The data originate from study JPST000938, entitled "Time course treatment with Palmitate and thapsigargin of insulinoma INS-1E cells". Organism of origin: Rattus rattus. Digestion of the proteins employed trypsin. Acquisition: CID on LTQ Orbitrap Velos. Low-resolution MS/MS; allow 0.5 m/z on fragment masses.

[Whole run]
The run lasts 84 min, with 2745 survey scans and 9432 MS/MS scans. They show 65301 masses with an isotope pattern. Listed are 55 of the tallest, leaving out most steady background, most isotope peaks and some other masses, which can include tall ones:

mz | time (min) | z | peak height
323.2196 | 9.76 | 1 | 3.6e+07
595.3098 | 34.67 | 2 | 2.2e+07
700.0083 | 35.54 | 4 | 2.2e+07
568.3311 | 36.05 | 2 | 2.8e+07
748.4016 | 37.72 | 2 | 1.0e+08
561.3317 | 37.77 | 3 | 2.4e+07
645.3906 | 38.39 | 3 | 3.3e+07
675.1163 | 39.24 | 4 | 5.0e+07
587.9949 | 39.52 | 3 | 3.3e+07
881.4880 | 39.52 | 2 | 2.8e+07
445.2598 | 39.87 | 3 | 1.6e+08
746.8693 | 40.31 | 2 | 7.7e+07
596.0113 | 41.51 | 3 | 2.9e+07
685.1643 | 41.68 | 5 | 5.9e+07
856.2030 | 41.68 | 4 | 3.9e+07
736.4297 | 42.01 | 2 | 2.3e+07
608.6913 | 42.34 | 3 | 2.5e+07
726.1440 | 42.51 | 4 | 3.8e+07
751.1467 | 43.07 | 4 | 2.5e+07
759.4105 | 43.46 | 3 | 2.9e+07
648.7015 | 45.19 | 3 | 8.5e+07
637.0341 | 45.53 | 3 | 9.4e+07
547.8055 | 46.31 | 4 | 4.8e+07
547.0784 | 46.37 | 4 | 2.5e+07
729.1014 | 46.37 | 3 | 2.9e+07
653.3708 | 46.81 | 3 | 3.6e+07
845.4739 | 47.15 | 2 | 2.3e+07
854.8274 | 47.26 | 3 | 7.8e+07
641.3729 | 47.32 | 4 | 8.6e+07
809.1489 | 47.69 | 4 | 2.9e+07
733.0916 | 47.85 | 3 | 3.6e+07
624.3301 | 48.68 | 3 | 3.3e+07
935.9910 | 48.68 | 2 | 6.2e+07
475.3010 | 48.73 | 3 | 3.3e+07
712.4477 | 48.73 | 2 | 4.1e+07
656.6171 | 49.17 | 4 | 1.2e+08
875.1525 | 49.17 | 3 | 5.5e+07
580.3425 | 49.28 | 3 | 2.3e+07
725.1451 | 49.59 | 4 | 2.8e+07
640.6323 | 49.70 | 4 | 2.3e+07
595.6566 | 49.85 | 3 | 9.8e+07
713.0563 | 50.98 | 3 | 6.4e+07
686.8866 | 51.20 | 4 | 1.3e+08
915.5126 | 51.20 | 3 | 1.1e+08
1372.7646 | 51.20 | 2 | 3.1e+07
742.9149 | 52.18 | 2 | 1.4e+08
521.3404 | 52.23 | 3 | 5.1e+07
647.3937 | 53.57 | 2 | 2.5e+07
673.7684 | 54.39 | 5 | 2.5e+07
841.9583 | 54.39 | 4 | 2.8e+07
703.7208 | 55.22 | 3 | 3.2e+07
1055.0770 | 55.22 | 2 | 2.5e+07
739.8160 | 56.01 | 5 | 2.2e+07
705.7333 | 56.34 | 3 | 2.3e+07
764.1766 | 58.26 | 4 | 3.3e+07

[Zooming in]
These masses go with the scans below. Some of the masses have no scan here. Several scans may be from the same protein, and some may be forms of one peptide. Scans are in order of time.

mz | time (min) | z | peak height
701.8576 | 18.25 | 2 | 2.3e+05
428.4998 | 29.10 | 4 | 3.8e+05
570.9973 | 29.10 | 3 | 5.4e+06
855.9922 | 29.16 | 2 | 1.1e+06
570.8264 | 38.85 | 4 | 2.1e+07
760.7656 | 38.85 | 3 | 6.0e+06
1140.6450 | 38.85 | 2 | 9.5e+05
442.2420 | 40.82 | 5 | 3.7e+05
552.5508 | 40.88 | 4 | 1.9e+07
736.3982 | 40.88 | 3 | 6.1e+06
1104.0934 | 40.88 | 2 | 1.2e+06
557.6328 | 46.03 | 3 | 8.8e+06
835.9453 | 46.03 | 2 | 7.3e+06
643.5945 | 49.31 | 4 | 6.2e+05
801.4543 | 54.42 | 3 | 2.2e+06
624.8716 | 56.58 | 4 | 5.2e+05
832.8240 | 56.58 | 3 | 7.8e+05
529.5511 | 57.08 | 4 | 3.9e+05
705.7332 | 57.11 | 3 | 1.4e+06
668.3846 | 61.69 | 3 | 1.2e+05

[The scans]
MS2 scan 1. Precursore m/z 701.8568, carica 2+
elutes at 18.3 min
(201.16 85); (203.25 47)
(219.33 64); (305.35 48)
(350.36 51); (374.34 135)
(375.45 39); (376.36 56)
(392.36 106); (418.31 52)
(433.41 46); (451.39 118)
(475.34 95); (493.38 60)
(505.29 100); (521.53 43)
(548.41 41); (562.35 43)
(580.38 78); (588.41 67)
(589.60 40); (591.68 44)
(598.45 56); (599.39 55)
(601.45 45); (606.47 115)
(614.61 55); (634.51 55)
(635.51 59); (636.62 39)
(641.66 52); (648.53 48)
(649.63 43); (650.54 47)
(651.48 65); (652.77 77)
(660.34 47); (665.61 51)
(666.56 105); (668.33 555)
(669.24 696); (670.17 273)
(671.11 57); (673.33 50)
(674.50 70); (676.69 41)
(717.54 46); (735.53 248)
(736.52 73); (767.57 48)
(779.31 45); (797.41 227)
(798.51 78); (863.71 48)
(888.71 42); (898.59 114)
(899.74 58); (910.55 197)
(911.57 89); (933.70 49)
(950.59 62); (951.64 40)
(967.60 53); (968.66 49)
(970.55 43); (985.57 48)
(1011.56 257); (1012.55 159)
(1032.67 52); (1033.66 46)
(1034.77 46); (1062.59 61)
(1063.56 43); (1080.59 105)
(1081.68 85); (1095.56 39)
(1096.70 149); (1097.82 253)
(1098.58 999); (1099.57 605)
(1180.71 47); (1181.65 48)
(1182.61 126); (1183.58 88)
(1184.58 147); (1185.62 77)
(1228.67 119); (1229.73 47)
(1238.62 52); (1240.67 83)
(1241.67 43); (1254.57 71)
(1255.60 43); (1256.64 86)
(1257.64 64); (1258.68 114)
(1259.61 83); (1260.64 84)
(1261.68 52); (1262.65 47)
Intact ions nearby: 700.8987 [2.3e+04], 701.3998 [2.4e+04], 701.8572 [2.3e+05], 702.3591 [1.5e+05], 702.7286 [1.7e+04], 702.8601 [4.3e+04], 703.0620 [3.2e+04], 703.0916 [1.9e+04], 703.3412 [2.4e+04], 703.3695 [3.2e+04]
Assignments: 392.36 b1, 418.31 y3, 475.34 b2-H2O, 493.38 b2, 505.29 y4, 588.41 b3-H2O, 606.47 b3, 668.33 y5, 717.54 b4-H2O, 735.53 b4, 736.52 b4 iso1, 797.41 y6, 798.51 y6 iso1, 898.59 b5, 899.74 b5 iso1, 910.55 y7, 911.57 y7 iso1, 967.60 b6-H2O, 985.57 b6, 1011.56 y8, 1012.55 y8 iso1, 1228.67 b8, 1229.73 b8 iso1
Top hit: [iTRAQ8plex]-STLEYSNER (0.99)
Source protein: ATP-binding cassette sub-family C member 8 (Abcc8, Q09429, Rattus norvegicus)

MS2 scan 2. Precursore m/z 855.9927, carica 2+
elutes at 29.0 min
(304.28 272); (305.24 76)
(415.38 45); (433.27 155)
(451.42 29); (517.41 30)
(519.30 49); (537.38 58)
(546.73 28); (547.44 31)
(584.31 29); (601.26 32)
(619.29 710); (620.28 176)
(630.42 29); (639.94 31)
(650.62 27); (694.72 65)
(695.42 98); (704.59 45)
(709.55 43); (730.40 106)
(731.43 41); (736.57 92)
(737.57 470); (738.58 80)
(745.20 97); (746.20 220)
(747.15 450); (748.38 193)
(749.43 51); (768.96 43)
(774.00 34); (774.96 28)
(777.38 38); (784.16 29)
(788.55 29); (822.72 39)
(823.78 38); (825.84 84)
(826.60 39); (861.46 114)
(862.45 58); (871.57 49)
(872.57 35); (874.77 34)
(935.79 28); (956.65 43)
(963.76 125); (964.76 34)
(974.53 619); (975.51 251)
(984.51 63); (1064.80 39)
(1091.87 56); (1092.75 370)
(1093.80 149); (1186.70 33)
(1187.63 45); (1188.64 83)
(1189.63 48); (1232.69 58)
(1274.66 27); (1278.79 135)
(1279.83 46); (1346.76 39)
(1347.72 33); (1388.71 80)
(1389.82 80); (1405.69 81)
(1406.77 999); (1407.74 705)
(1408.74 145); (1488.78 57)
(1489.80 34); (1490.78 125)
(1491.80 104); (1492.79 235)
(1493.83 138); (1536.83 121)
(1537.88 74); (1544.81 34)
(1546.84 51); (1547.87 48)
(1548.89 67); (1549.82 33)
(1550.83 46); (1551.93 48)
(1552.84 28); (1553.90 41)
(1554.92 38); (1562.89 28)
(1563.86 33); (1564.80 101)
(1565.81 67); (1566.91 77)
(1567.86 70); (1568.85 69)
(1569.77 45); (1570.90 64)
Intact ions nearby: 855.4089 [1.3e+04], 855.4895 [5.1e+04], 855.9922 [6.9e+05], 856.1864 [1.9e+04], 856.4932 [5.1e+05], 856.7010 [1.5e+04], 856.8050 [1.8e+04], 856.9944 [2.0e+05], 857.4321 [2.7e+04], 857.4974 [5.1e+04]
Assignments: 304.28 y2, 433.27 y3, 601.26 y5-H2O, 619.29 y5, 620.28 y5 iso1, 709.55 a1, 730.40 y6-H2O, 737.57 b1, 738.58 b1 iso1, 748.38 y6, 749.43 y6 iso1, 822.72 a2, 861.46 y7, 862.45 y7 iso1, 935.79 a3, 963.76 b3, 964.76 b3 iso1, 974.53 y8, 975.51 y8 iso1, 1064.80 a4, 1092.75 b4, 1093.80 b4 iso1, 1278.79 b6, 1279.83 b6 iso1, 1536.83 b8, 1537.88 b8 iso1
Top hit: [iTRAQ8plex]-K[iTRAQ8plex]LLEGEEER (0.99)
Source protein: Lamin-B1 (Lmnb1, P70615, Rattus norvegicus) (or a close relative)

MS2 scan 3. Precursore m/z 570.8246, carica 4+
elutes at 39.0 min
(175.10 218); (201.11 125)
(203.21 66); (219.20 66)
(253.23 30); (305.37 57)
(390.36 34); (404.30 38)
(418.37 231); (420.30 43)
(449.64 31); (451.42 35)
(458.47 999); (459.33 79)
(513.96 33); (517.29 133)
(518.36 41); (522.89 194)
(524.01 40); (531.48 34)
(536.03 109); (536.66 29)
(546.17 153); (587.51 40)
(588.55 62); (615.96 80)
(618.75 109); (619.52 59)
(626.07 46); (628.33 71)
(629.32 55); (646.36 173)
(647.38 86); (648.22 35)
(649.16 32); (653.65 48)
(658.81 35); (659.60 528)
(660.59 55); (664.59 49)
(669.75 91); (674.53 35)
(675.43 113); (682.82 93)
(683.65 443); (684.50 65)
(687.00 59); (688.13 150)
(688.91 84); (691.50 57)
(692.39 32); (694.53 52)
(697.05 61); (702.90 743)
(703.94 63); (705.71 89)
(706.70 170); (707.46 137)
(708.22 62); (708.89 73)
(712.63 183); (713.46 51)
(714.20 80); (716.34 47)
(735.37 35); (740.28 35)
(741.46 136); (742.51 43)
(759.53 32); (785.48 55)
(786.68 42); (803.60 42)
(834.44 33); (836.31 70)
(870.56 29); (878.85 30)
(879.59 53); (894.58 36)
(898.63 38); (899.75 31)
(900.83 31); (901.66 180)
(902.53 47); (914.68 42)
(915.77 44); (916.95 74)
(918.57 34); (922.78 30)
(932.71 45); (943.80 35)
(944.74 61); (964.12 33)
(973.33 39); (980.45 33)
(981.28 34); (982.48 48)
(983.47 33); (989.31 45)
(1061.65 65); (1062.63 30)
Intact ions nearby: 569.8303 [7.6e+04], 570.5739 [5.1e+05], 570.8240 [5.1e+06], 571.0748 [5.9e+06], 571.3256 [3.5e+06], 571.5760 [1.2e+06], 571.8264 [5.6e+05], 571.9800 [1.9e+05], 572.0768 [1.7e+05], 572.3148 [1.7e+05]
Assignments: 175.10 y1, 390.36 a1, 404.30 y3, 418.37 b1, 458.47 y7++, 517.29 y4, 522.89 y8++, 536.03 y10+++, 618.75 b5++, 628.33 y5-H2O, 646.36 y5, 675.43 b3, 683.65 b6++, 702.90 b12+++
Top hit: [iTRAQ8plex]-LQEK[iTRAQ8plex]EELRELNDR (0.99)
Source protein: Lamin-B1 (Lmnb1, P70615, Rattus norvegicus)

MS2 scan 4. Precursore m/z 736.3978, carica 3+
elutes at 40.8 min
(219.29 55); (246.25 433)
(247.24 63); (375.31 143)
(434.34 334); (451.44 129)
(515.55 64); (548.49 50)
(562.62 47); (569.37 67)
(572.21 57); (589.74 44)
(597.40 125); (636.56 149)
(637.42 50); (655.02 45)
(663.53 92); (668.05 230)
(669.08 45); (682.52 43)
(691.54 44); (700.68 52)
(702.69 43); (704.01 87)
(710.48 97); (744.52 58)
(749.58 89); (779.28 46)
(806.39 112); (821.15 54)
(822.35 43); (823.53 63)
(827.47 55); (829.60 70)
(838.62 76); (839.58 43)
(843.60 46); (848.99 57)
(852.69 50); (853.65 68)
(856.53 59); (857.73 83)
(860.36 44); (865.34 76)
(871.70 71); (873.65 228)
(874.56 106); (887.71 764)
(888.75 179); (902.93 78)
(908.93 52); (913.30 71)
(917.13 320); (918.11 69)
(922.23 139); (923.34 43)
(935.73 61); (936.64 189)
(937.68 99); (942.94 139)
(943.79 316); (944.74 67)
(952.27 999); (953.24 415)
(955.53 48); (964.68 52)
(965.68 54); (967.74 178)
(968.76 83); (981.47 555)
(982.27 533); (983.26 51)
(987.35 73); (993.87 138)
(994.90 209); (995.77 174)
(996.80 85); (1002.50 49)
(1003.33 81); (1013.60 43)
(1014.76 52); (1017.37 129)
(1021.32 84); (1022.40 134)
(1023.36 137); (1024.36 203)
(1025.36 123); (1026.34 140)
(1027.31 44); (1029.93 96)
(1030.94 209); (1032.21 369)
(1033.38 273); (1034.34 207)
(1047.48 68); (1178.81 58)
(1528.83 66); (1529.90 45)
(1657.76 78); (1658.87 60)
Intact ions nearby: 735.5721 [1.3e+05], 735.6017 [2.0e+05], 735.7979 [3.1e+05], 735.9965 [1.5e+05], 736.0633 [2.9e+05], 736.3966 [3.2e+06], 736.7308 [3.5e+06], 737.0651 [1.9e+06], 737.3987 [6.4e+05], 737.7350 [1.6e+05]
Assignments: 246.25 y2, 375.31 y3, 434.34 b1, 569.37 a2, 597.40 b2, 636.56 b7++, 668.05 y8++, 744.52 b3, 806.39 y10++, 843.60 b8-H2O++, 852.69 b8++, 873.65 b4, 874.56 b4 iso1, 887.71 y11++, 917.13 b9++, 936.64 y5, 937.68 y5 iso1, 981.47 b10++, 1017.37 b11++, 1178.81 y7
Top hit: [iTRAQ8plex]-EYFERLEK[iTRAQ8plex]EEAR (0.99)
Source protein: cAMP-dependent protein kinase type I-alpha regulatory subunit (Prkar1a, P09456, Rattus norvegicus)

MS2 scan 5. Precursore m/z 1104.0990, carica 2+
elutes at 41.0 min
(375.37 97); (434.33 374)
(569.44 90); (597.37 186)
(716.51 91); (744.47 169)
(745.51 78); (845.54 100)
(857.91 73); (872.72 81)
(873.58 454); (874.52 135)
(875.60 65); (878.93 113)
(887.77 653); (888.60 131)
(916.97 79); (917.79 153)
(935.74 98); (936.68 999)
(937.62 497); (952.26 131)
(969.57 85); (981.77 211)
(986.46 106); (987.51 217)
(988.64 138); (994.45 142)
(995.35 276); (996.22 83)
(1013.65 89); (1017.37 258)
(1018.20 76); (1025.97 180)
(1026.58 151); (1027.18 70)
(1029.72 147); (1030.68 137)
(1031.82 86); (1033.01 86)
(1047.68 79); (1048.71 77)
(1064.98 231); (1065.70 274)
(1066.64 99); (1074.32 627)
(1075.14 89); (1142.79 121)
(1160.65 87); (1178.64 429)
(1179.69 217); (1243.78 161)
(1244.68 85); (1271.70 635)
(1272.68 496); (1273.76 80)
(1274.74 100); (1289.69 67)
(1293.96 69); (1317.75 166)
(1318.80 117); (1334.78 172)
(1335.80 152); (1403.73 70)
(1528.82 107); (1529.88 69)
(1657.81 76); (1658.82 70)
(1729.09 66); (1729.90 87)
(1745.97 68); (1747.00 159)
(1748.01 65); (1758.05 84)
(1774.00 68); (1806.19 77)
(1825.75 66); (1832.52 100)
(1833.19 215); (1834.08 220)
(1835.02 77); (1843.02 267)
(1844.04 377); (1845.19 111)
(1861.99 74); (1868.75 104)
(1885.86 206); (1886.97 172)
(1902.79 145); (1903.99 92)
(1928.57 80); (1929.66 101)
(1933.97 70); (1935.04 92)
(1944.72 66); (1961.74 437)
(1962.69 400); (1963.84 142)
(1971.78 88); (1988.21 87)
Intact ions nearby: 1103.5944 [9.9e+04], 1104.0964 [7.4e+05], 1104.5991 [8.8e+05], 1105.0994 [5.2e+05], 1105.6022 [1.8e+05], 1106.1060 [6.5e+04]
The same neutral mass as scan 4, at another charge and at about the same time. The peaks in common include that scan's b3, b4, b9++, b10++, y3, y5, y7 and y11++.
Assignments: 375.37 y3, 434.33 b1, 569.44 a2, 597.37 b2, 716.51 a3, 744.47 b3, 745.51 b3 iso1, 845.54 a4, 873.58 b4, 874.52 b4 iso1, 887.77 y11++, 916.97 b9++, 936.68 y5, 937.62 y5 iso1, 981.77 b10++, 1029.72 b5, 1047.68 y6-H2O, 1065.70 y6, 1066.64 y6 iso1, 1142.79 b6, 1160.65 y7-H2O, 1178.64 y7, 1179.69 y7 iso1, 1271.70 b7, 1272.68 b7 iso1, 1317.75 y8-NH3, 1318.80 y8-NH3 iso1, 1334.78 y8, 1335.80 y8 iso1, 1774.00 y11, 1833.19 b9, 1834.08 b9 iso1, 1933.97 a10
Top hit: [iTRAQ8plex]-EYFERLEK[iTRAQ8plex]EEAR (0.99)
Source protein: cAMP-dependent protein kinase type I-alpha regulatory subunit (Prkar1a, P09456, Rattus norvegicus)

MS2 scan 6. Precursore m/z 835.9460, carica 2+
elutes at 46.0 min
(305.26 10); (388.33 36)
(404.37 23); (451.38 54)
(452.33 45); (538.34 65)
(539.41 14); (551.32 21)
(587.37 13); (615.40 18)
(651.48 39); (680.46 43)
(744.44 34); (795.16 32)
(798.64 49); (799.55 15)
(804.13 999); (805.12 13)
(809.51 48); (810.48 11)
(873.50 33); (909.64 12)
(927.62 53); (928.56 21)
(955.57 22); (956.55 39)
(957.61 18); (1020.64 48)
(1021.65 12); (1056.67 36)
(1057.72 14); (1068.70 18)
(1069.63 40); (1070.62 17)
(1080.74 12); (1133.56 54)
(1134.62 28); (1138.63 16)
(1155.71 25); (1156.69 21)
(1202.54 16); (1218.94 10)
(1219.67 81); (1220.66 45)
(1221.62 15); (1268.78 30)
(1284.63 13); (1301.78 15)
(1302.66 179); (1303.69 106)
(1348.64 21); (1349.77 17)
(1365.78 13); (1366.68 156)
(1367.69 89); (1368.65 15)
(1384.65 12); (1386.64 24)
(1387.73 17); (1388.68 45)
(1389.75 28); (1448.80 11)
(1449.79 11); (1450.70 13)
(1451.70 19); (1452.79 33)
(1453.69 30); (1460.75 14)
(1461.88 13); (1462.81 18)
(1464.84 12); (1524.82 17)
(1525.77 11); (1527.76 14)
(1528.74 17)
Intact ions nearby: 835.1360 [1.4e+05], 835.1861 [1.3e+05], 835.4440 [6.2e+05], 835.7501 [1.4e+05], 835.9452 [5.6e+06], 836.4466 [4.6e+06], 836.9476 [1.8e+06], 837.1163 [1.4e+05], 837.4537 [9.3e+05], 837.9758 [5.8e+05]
Assignments: 451.38 y1, 452.33 b1, 538.34 y2, 539.41 y2 iso1, 651.48 y3, 744.44 b3, 798.64 y4, 799.55 y4 iso1, 873.50 b4, 927.62 y5, 928.56 y5 iso1, 1020.64 b5, 1021.65 b5 iso1, 1056.67 y6, 1057.72 y6 iso1, 1133.56 b6, 1134.62 b6 iso1, 1219.67 y7, 1220.66 b7, 1221.62 b7 iso1
Top hit: [iTRAQ8plex]-M[Oxidation]YEEFLSK[iTRAQ8plex] (0.99)
Source protein: cAMP-dependent protein kinase type I-alpha regulatory subunit (Prkar1a, P09456, Rattus norvegicus) (or a close relative)

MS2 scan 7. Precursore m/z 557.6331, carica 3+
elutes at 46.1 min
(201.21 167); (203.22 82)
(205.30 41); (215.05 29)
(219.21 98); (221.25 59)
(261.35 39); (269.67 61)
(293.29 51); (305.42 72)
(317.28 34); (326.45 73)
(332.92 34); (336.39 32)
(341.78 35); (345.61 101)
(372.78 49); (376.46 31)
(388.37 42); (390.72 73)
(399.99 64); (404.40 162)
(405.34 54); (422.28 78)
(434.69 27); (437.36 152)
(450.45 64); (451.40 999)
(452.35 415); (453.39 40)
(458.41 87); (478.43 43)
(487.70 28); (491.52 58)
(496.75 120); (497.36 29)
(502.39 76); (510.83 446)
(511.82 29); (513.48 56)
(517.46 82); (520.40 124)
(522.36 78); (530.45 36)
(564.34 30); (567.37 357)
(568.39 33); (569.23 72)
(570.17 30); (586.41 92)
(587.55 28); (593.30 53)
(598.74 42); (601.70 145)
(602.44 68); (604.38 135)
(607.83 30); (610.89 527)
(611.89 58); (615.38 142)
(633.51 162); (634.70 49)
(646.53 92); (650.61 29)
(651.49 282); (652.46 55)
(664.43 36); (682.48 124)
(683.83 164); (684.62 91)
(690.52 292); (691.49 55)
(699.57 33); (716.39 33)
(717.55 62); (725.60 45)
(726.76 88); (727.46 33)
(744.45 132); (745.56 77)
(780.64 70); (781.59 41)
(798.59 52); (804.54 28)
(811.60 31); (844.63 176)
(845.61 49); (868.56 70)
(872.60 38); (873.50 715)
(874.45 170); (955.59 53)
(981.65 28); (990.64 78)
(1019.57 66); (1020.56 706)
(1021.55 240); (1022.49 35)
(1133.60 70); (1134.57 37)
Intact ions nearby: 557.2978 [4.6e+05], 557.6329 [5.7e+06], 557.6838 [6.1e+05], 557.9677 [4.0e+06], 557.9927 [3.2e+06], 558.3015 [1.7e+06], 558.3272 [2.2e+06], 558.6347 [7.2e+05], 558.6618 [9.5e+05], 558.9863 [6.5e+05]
The same neutral mass as scan 6, at another charge and at about the same time. Shared peaks include scan 6's b3, b4, b5, b6, y1, y3 and y4.
Assignments: 437.36 b4++, 451.40 y1, 510.83 b5++, 567.37 b6++, 615.38 b2, 633.51 y3-H2O, 634.70 y3-H2O iso1, 651.49 y3, 652.46 y3 iso1, 716.39 a3, 744.45 b3, 745.56 b3 iso1, 798.59 y4, 873.50 b4, 874.45 b4 iso1, 1020.56 b5, 1021.55 b5 iso1, 1133.60 b6, 1134.57 b6 iso1
Top hit: [iTRAQ8plex]-M[Oxidation]YEEFLSK[iTRAQ8plex] (0.99)
Source protein: cAMP-dependent protein kinase type I-alpha regulatory subunit (Prkar1a, P09456, Rattus norvegicus) (or a close relative)

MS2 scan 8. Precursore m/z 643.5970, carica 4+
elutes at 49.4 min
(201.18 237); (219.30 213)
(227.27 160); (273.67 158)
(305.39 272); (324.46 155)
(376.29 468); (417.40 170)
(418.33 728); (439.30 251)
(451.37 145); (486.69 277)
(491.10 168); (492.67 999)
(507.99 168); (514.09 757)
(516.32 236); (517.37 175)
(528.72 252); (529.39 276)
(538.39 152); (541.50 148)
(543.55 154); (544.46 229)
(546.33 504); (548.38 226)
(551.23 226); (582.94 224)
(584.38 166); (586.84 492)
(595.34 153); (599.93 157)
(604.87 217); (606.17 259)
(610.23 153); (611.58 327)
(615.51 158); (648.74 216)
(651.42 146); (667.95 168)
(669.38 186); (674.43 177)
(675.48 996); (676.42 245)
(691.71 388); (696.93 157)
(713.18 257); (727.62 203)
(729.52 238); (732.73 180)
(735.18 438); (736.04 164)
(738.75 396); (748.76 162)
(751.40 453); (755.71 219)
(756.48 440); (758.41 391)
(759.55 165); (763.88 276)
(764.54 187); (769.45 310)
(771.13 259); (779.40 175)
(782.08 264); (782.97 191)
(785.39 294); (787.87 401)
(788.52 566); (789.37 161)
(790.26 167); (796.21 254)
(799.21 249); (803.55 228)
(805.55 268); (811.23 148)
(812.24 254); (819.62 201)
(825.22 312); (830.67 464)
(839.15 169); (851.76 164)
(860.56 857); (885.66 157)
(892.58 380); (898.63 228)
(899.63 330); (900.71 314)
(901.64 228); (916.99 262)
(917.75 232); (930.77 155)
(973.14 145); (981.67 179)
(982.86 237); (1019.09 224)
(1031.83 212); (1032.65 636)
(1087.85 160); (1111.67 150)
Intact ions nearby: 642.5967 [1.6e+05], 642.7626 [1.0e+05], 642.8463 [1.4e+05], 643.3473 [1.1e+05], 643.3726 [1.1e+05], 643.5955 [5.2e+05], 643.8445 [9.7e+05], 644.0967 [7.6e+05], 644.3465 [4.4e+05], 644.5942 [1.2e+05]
Assignments: 376.29 y3, 418.33 b1, 514.09 y10+++, 529.39 b2-NH3, 546.33 b2, 675.48 b3, 676.42 b3 iso1, 696.93 y9++, 788.52 b4, 789.37 b4 iso1, 892.58 y12++, 898.63 b10++, 1032.65 b6
Top hit: [iTRAQ8plex]-IQELEDM[Oxidation]LAK[iTRAQ8plex]ERDNSR (0.99)
Source protein: Lamin-B1 (Lmnb1, P70615, Rattus norvegicus)

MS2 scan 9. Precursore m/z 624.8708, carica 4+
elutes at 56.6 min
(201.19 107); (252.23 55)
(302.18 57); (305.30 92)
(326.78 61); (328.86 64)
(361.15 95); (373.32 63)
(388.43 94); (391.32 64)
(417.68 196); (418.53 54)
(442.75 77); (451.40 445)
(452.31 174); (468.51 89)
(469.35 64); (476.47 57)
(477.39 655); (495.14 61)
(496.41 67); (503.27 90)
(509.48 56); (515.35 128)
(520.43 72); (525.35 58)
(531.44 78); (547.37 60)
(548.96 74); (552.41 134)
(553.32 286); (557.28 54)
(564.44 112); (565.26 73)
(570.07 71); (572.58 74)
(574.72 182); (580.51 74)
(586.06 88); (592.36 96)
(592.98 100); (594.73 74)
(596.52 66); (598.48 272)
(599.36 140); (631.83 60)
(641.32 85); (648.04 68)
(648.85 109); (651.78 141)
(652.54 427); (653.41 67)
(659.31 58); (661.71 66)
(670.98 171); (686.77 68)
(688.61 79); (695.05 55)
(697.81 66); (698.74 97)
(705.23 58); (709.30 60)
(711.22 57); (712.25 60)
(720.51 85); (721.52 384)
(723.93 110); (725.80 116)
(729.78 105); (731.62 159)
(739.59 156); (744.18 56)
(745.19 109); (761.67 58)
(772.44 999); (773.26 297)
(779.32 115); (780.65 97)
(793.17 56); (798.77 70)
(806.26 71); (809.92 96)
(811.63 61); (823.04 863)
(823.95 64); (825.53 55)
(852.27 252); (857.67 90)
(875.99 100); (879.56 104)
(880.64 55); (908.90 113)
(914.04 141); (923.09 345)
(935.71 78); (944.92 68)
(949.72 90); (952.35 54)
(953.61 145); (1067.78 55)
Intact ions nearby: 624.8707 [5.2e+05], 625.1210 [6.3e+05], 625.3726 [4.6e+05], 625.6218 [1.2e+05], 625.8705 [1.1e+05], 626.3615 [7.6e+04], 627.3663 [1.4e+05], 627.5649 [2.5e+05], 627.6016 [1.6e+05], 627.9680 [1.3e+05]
Assignments: 525.35 a2, 553.32 b2, 648.85 y16+++, 652.54 b3, 653.41 b3 iso1, 688.61 y10++, 721.52 b4-H2O, 723.93 y11++, 739.59 b4, 772.44 y12++, 779.32 y4, 809.92 b13++, 823.04 y13++, 923.09 y15++, 953.61 b6
Top hit: [iTRAQ8plex]-TFVSITPAEVGVLVGK[iTRAQ8plex]DR (0.99)
Source protein: Profilin-1 (Pfn1, P62963, Rattus norvegicus)

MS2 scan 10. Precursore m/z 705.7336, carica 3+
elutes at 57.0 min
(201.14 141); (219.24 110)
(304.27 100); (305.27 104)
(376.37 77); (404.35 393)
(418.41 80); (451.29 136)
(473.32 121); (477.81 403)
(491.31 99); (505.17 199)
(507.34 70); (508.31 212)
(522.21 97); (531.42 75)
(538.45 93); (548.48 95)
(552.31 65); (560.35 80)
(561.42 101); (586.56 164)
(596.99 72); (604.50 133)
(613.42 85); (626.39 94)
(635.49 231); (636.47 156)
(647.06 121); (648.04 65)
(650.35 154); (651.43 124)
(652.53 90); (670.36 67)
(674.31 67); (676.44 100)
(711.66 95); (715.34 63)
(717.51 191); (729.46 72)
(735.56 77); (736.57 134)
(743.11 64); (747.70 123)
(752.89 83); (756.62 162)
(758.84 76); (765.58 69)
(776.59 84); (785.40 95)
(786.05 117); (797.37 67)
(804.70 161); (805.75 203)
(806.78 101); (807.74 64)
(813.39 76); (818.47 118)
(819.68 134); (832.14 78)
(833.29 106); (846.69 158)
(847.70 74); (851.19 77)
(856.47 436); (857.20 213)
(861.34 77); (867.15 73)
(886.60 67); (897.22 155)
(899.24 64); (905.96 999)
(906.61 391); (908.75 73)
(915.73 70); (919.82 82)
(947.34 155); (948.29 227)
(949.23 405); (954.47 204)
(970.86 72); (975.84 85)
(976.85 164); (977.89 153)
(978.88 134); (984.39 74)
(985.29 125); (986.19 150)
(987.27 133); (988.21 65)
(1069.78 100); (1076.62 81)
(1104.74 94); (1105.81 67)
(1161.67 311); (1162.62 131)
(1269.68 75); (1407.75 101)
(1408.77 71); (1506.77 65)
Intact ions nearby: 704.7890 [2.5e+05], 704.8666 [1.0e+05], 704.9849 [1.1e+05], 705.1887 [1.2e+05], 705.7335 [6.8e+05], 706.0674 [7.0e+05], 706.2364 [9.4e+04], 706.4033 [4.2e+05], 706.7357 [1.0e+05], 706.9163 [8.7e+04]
Assignments: 304.27 y2, 376.37 a1, 404.35 b1, 473.32 b2-H2O, 477.81 y4++, 491.31 b2, 522.21 y3, 604.50 b3, 626.39 y7-H2O++, 635.49 y7++, 717.51 b4, 756.62 y9++, 797.37 b9++, 846.69 b5, 847.70 b5 iso1, 856.47 y11++, 906.61 b10++, 954.47 y4, 1161.67 b8, 1162.62 b8 iso1, 1269.68 y7
Top hit: [iTRAQ8plex]-VSILESLDK[iTRAQ8plex]W[Dioxidation]ER (0.90)
Source protein: cAMP-dependent protein kinase type I-alpha regulatory subunit (Prkar1a, P09456, Rattus norvegicus)

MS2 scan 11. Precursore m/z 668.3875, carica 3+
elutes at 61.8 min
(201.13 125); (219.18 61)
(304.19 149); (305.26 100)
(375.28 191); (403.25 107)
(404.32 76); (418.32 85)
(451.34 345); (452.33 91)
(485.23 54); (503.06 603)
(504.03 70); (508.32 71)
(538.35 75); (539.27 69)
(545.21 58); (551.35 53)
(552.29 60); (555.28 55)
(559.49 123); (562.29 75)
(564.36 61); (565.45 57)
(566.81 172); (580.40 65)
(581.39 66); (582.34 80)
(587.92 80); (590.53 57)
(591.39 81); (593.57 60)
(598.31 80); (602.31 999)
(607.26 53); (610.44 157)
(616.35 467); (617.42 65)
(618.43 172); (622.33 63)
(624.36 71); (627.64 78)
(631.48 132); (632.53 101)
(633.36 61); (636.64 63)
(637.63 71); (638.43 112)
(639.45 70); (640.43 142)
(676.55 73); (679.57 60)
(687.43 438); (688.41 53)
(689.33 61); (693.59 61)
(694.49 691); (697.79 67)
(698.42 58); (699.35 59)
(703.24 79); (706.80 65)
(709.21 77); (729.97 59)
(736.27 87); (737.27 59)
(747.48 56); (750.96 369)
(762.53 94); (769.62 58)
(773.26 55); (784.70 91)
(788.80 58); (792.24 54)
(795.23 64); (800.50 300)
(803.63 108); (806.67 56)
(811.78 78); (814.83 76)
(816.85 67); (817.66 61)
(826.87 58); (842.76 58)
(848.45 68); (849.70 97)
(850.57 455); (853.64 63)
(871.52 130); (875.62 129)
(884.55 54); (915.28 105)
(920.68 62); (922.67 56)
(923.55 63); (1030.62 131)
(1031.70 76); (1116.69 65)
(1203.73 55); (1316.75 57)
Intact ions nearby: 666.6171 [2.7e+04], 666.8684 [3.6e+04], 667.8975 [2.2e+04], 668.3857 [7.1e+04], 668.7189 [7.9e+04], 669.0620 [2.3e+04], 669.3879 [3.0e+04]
Assignments: 304.19 y2, 375.28 y3, 503.06 b7++ or y4, 562.29 b3, 566.81 b8++, 598.31 y5-H2O, 602.31 b9++, 616.35 y5, 617.42 y5 iso1, 631.48 b4-H2O, 687.43 y6, 688.41 y6 iso1, 694.49 b11++, 750.96 b12++, 762.53 b5, 800.50 y7, 850.57 b14++, 871.52 y8, 875.62 b6, 915.28 b15++, 1203.73 b9, 1316.75 b10
Top hit: [iTRAQ8plex]-GSLSLLEQAIALQAER (0.99)
Source protein: Suppression of tumorigenicity 18 protein (St18, Q9QX27, Rattus norvegicus)

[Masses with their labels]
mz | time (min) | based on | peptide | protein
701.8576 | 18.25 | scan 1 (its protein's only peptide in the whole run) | [iTRAQ8plex]-STLEYSNER | Abcc8 (rests on one peptide)
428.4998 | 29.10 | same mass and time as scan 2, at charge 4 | [iTRAQ8plex]-K[iTRAQ8plex]LLEGEEER | Lmnb1 (or a close relative)
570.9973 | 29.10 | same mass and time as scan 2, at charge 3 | [iTRAQ8plex]-K[iTRAQ8plex]LLEGEEER | Lmnb1 (or a close relative)
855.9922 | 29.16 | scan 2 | [iTRAQ8plex]-K[iTRAQ8plex]LLEGEEER | Lmnb1 (or a close relative)
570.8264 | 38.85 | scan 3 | [iTRAQ8plex]-LQEK[iTRAQ8plex]EELRELNDR | Lmnb1
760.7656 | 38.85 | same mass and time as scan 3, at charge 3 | [iTRAQ8plex]-LQEK[iTRAQ8plex]EELRELNDR | Lmnb1
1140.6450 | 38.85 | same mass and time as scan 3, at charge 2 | [iTRAQ8plex]-LQEK[iTRAQ8plex]EELRELNDR | Lmnb1
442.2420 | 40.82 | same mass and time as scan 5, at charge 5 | [iTRAQ8plex]-EYFERLEK[iTRAQ8plex]EEAR | Prkar1a
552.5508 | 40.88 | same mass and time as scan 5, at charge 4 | [iTRAQ8plex]-EYFERLEK[iTRAQ8plex]EEAR | Prkar1a
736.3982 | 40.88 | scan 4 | [iTRAQ8plex]-EYFERLEK[iTRAQ8plex]EEAR | Prkar1a
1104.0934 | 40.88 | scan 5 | [iTRAQ8plex]-EYFERLEK[iTRAQ8plex]EEAR | Prkar1a
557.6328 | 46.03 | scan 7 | [iTRAQ8plex]-M[Oxidation]YEEFLSK[iTRAQ8plex] | Prkar1a (or a close relative)
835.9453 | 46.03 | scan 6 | [iTRAQ8plex]-M[Oxidation]YEEFLSK[iTRAQ8plex] | Prkar1a (or a close relative)
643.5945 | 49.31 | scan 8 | [iTRAQ8plex]-IQELEDM[Oxidation]LAK[iTRAQ8plex]ERDNSR | Lmnb1
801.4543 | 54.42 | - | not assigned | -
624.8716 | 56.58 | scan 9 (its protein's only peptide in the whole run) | [iTRAQ8plex]-TFVSITPAEVGVLVGK[iTRAQ8plex]DR | Pfn1 (rests on one peptide)
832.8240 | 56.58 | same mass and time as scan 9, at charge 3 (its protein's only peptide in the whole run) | [iTRAQ8plex]-TFVSITPAEVGVLVGK[iTRAQ8plex]DR | Pfn1 (rests on one peptide)
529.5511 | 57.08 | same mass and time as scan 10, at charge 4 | [iTRAQ8plex]-VSILESLDK[iTRAQ8plex]W[Dioxidation]ER | Prkar1a
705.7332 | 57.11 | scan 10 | [iTRAQ8plex]-VSILESLDK[iTRAQ8plex]W[Dioxidation]ER | Prkar1a
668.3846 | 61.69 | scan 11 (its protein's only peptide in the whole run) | [iTRAQ8plex]-GSLSLLEQAIALQAER | St18 (rests on one peptide)

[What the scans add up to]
- Scans 2, 3 and 8: 3 peptides of Lamin-B1 (Lmnb1, P70615, Rattus norvegicus). These scans cover residues 30-42, 321-336 and 379-387 of its 587 residues. 1 of the peptides could also come from a close relative.
- Scans 4, 5, 6, 7 and 10: 3 peptides of cAMP-dependent protein kinase type I-alpha regulatory subunit (Prkar1a, P09456, Rattus norvegicus). These scans cover residues 52-63 and 245-264 of its 381 residues. 1 of the peptides could also come from a close relative.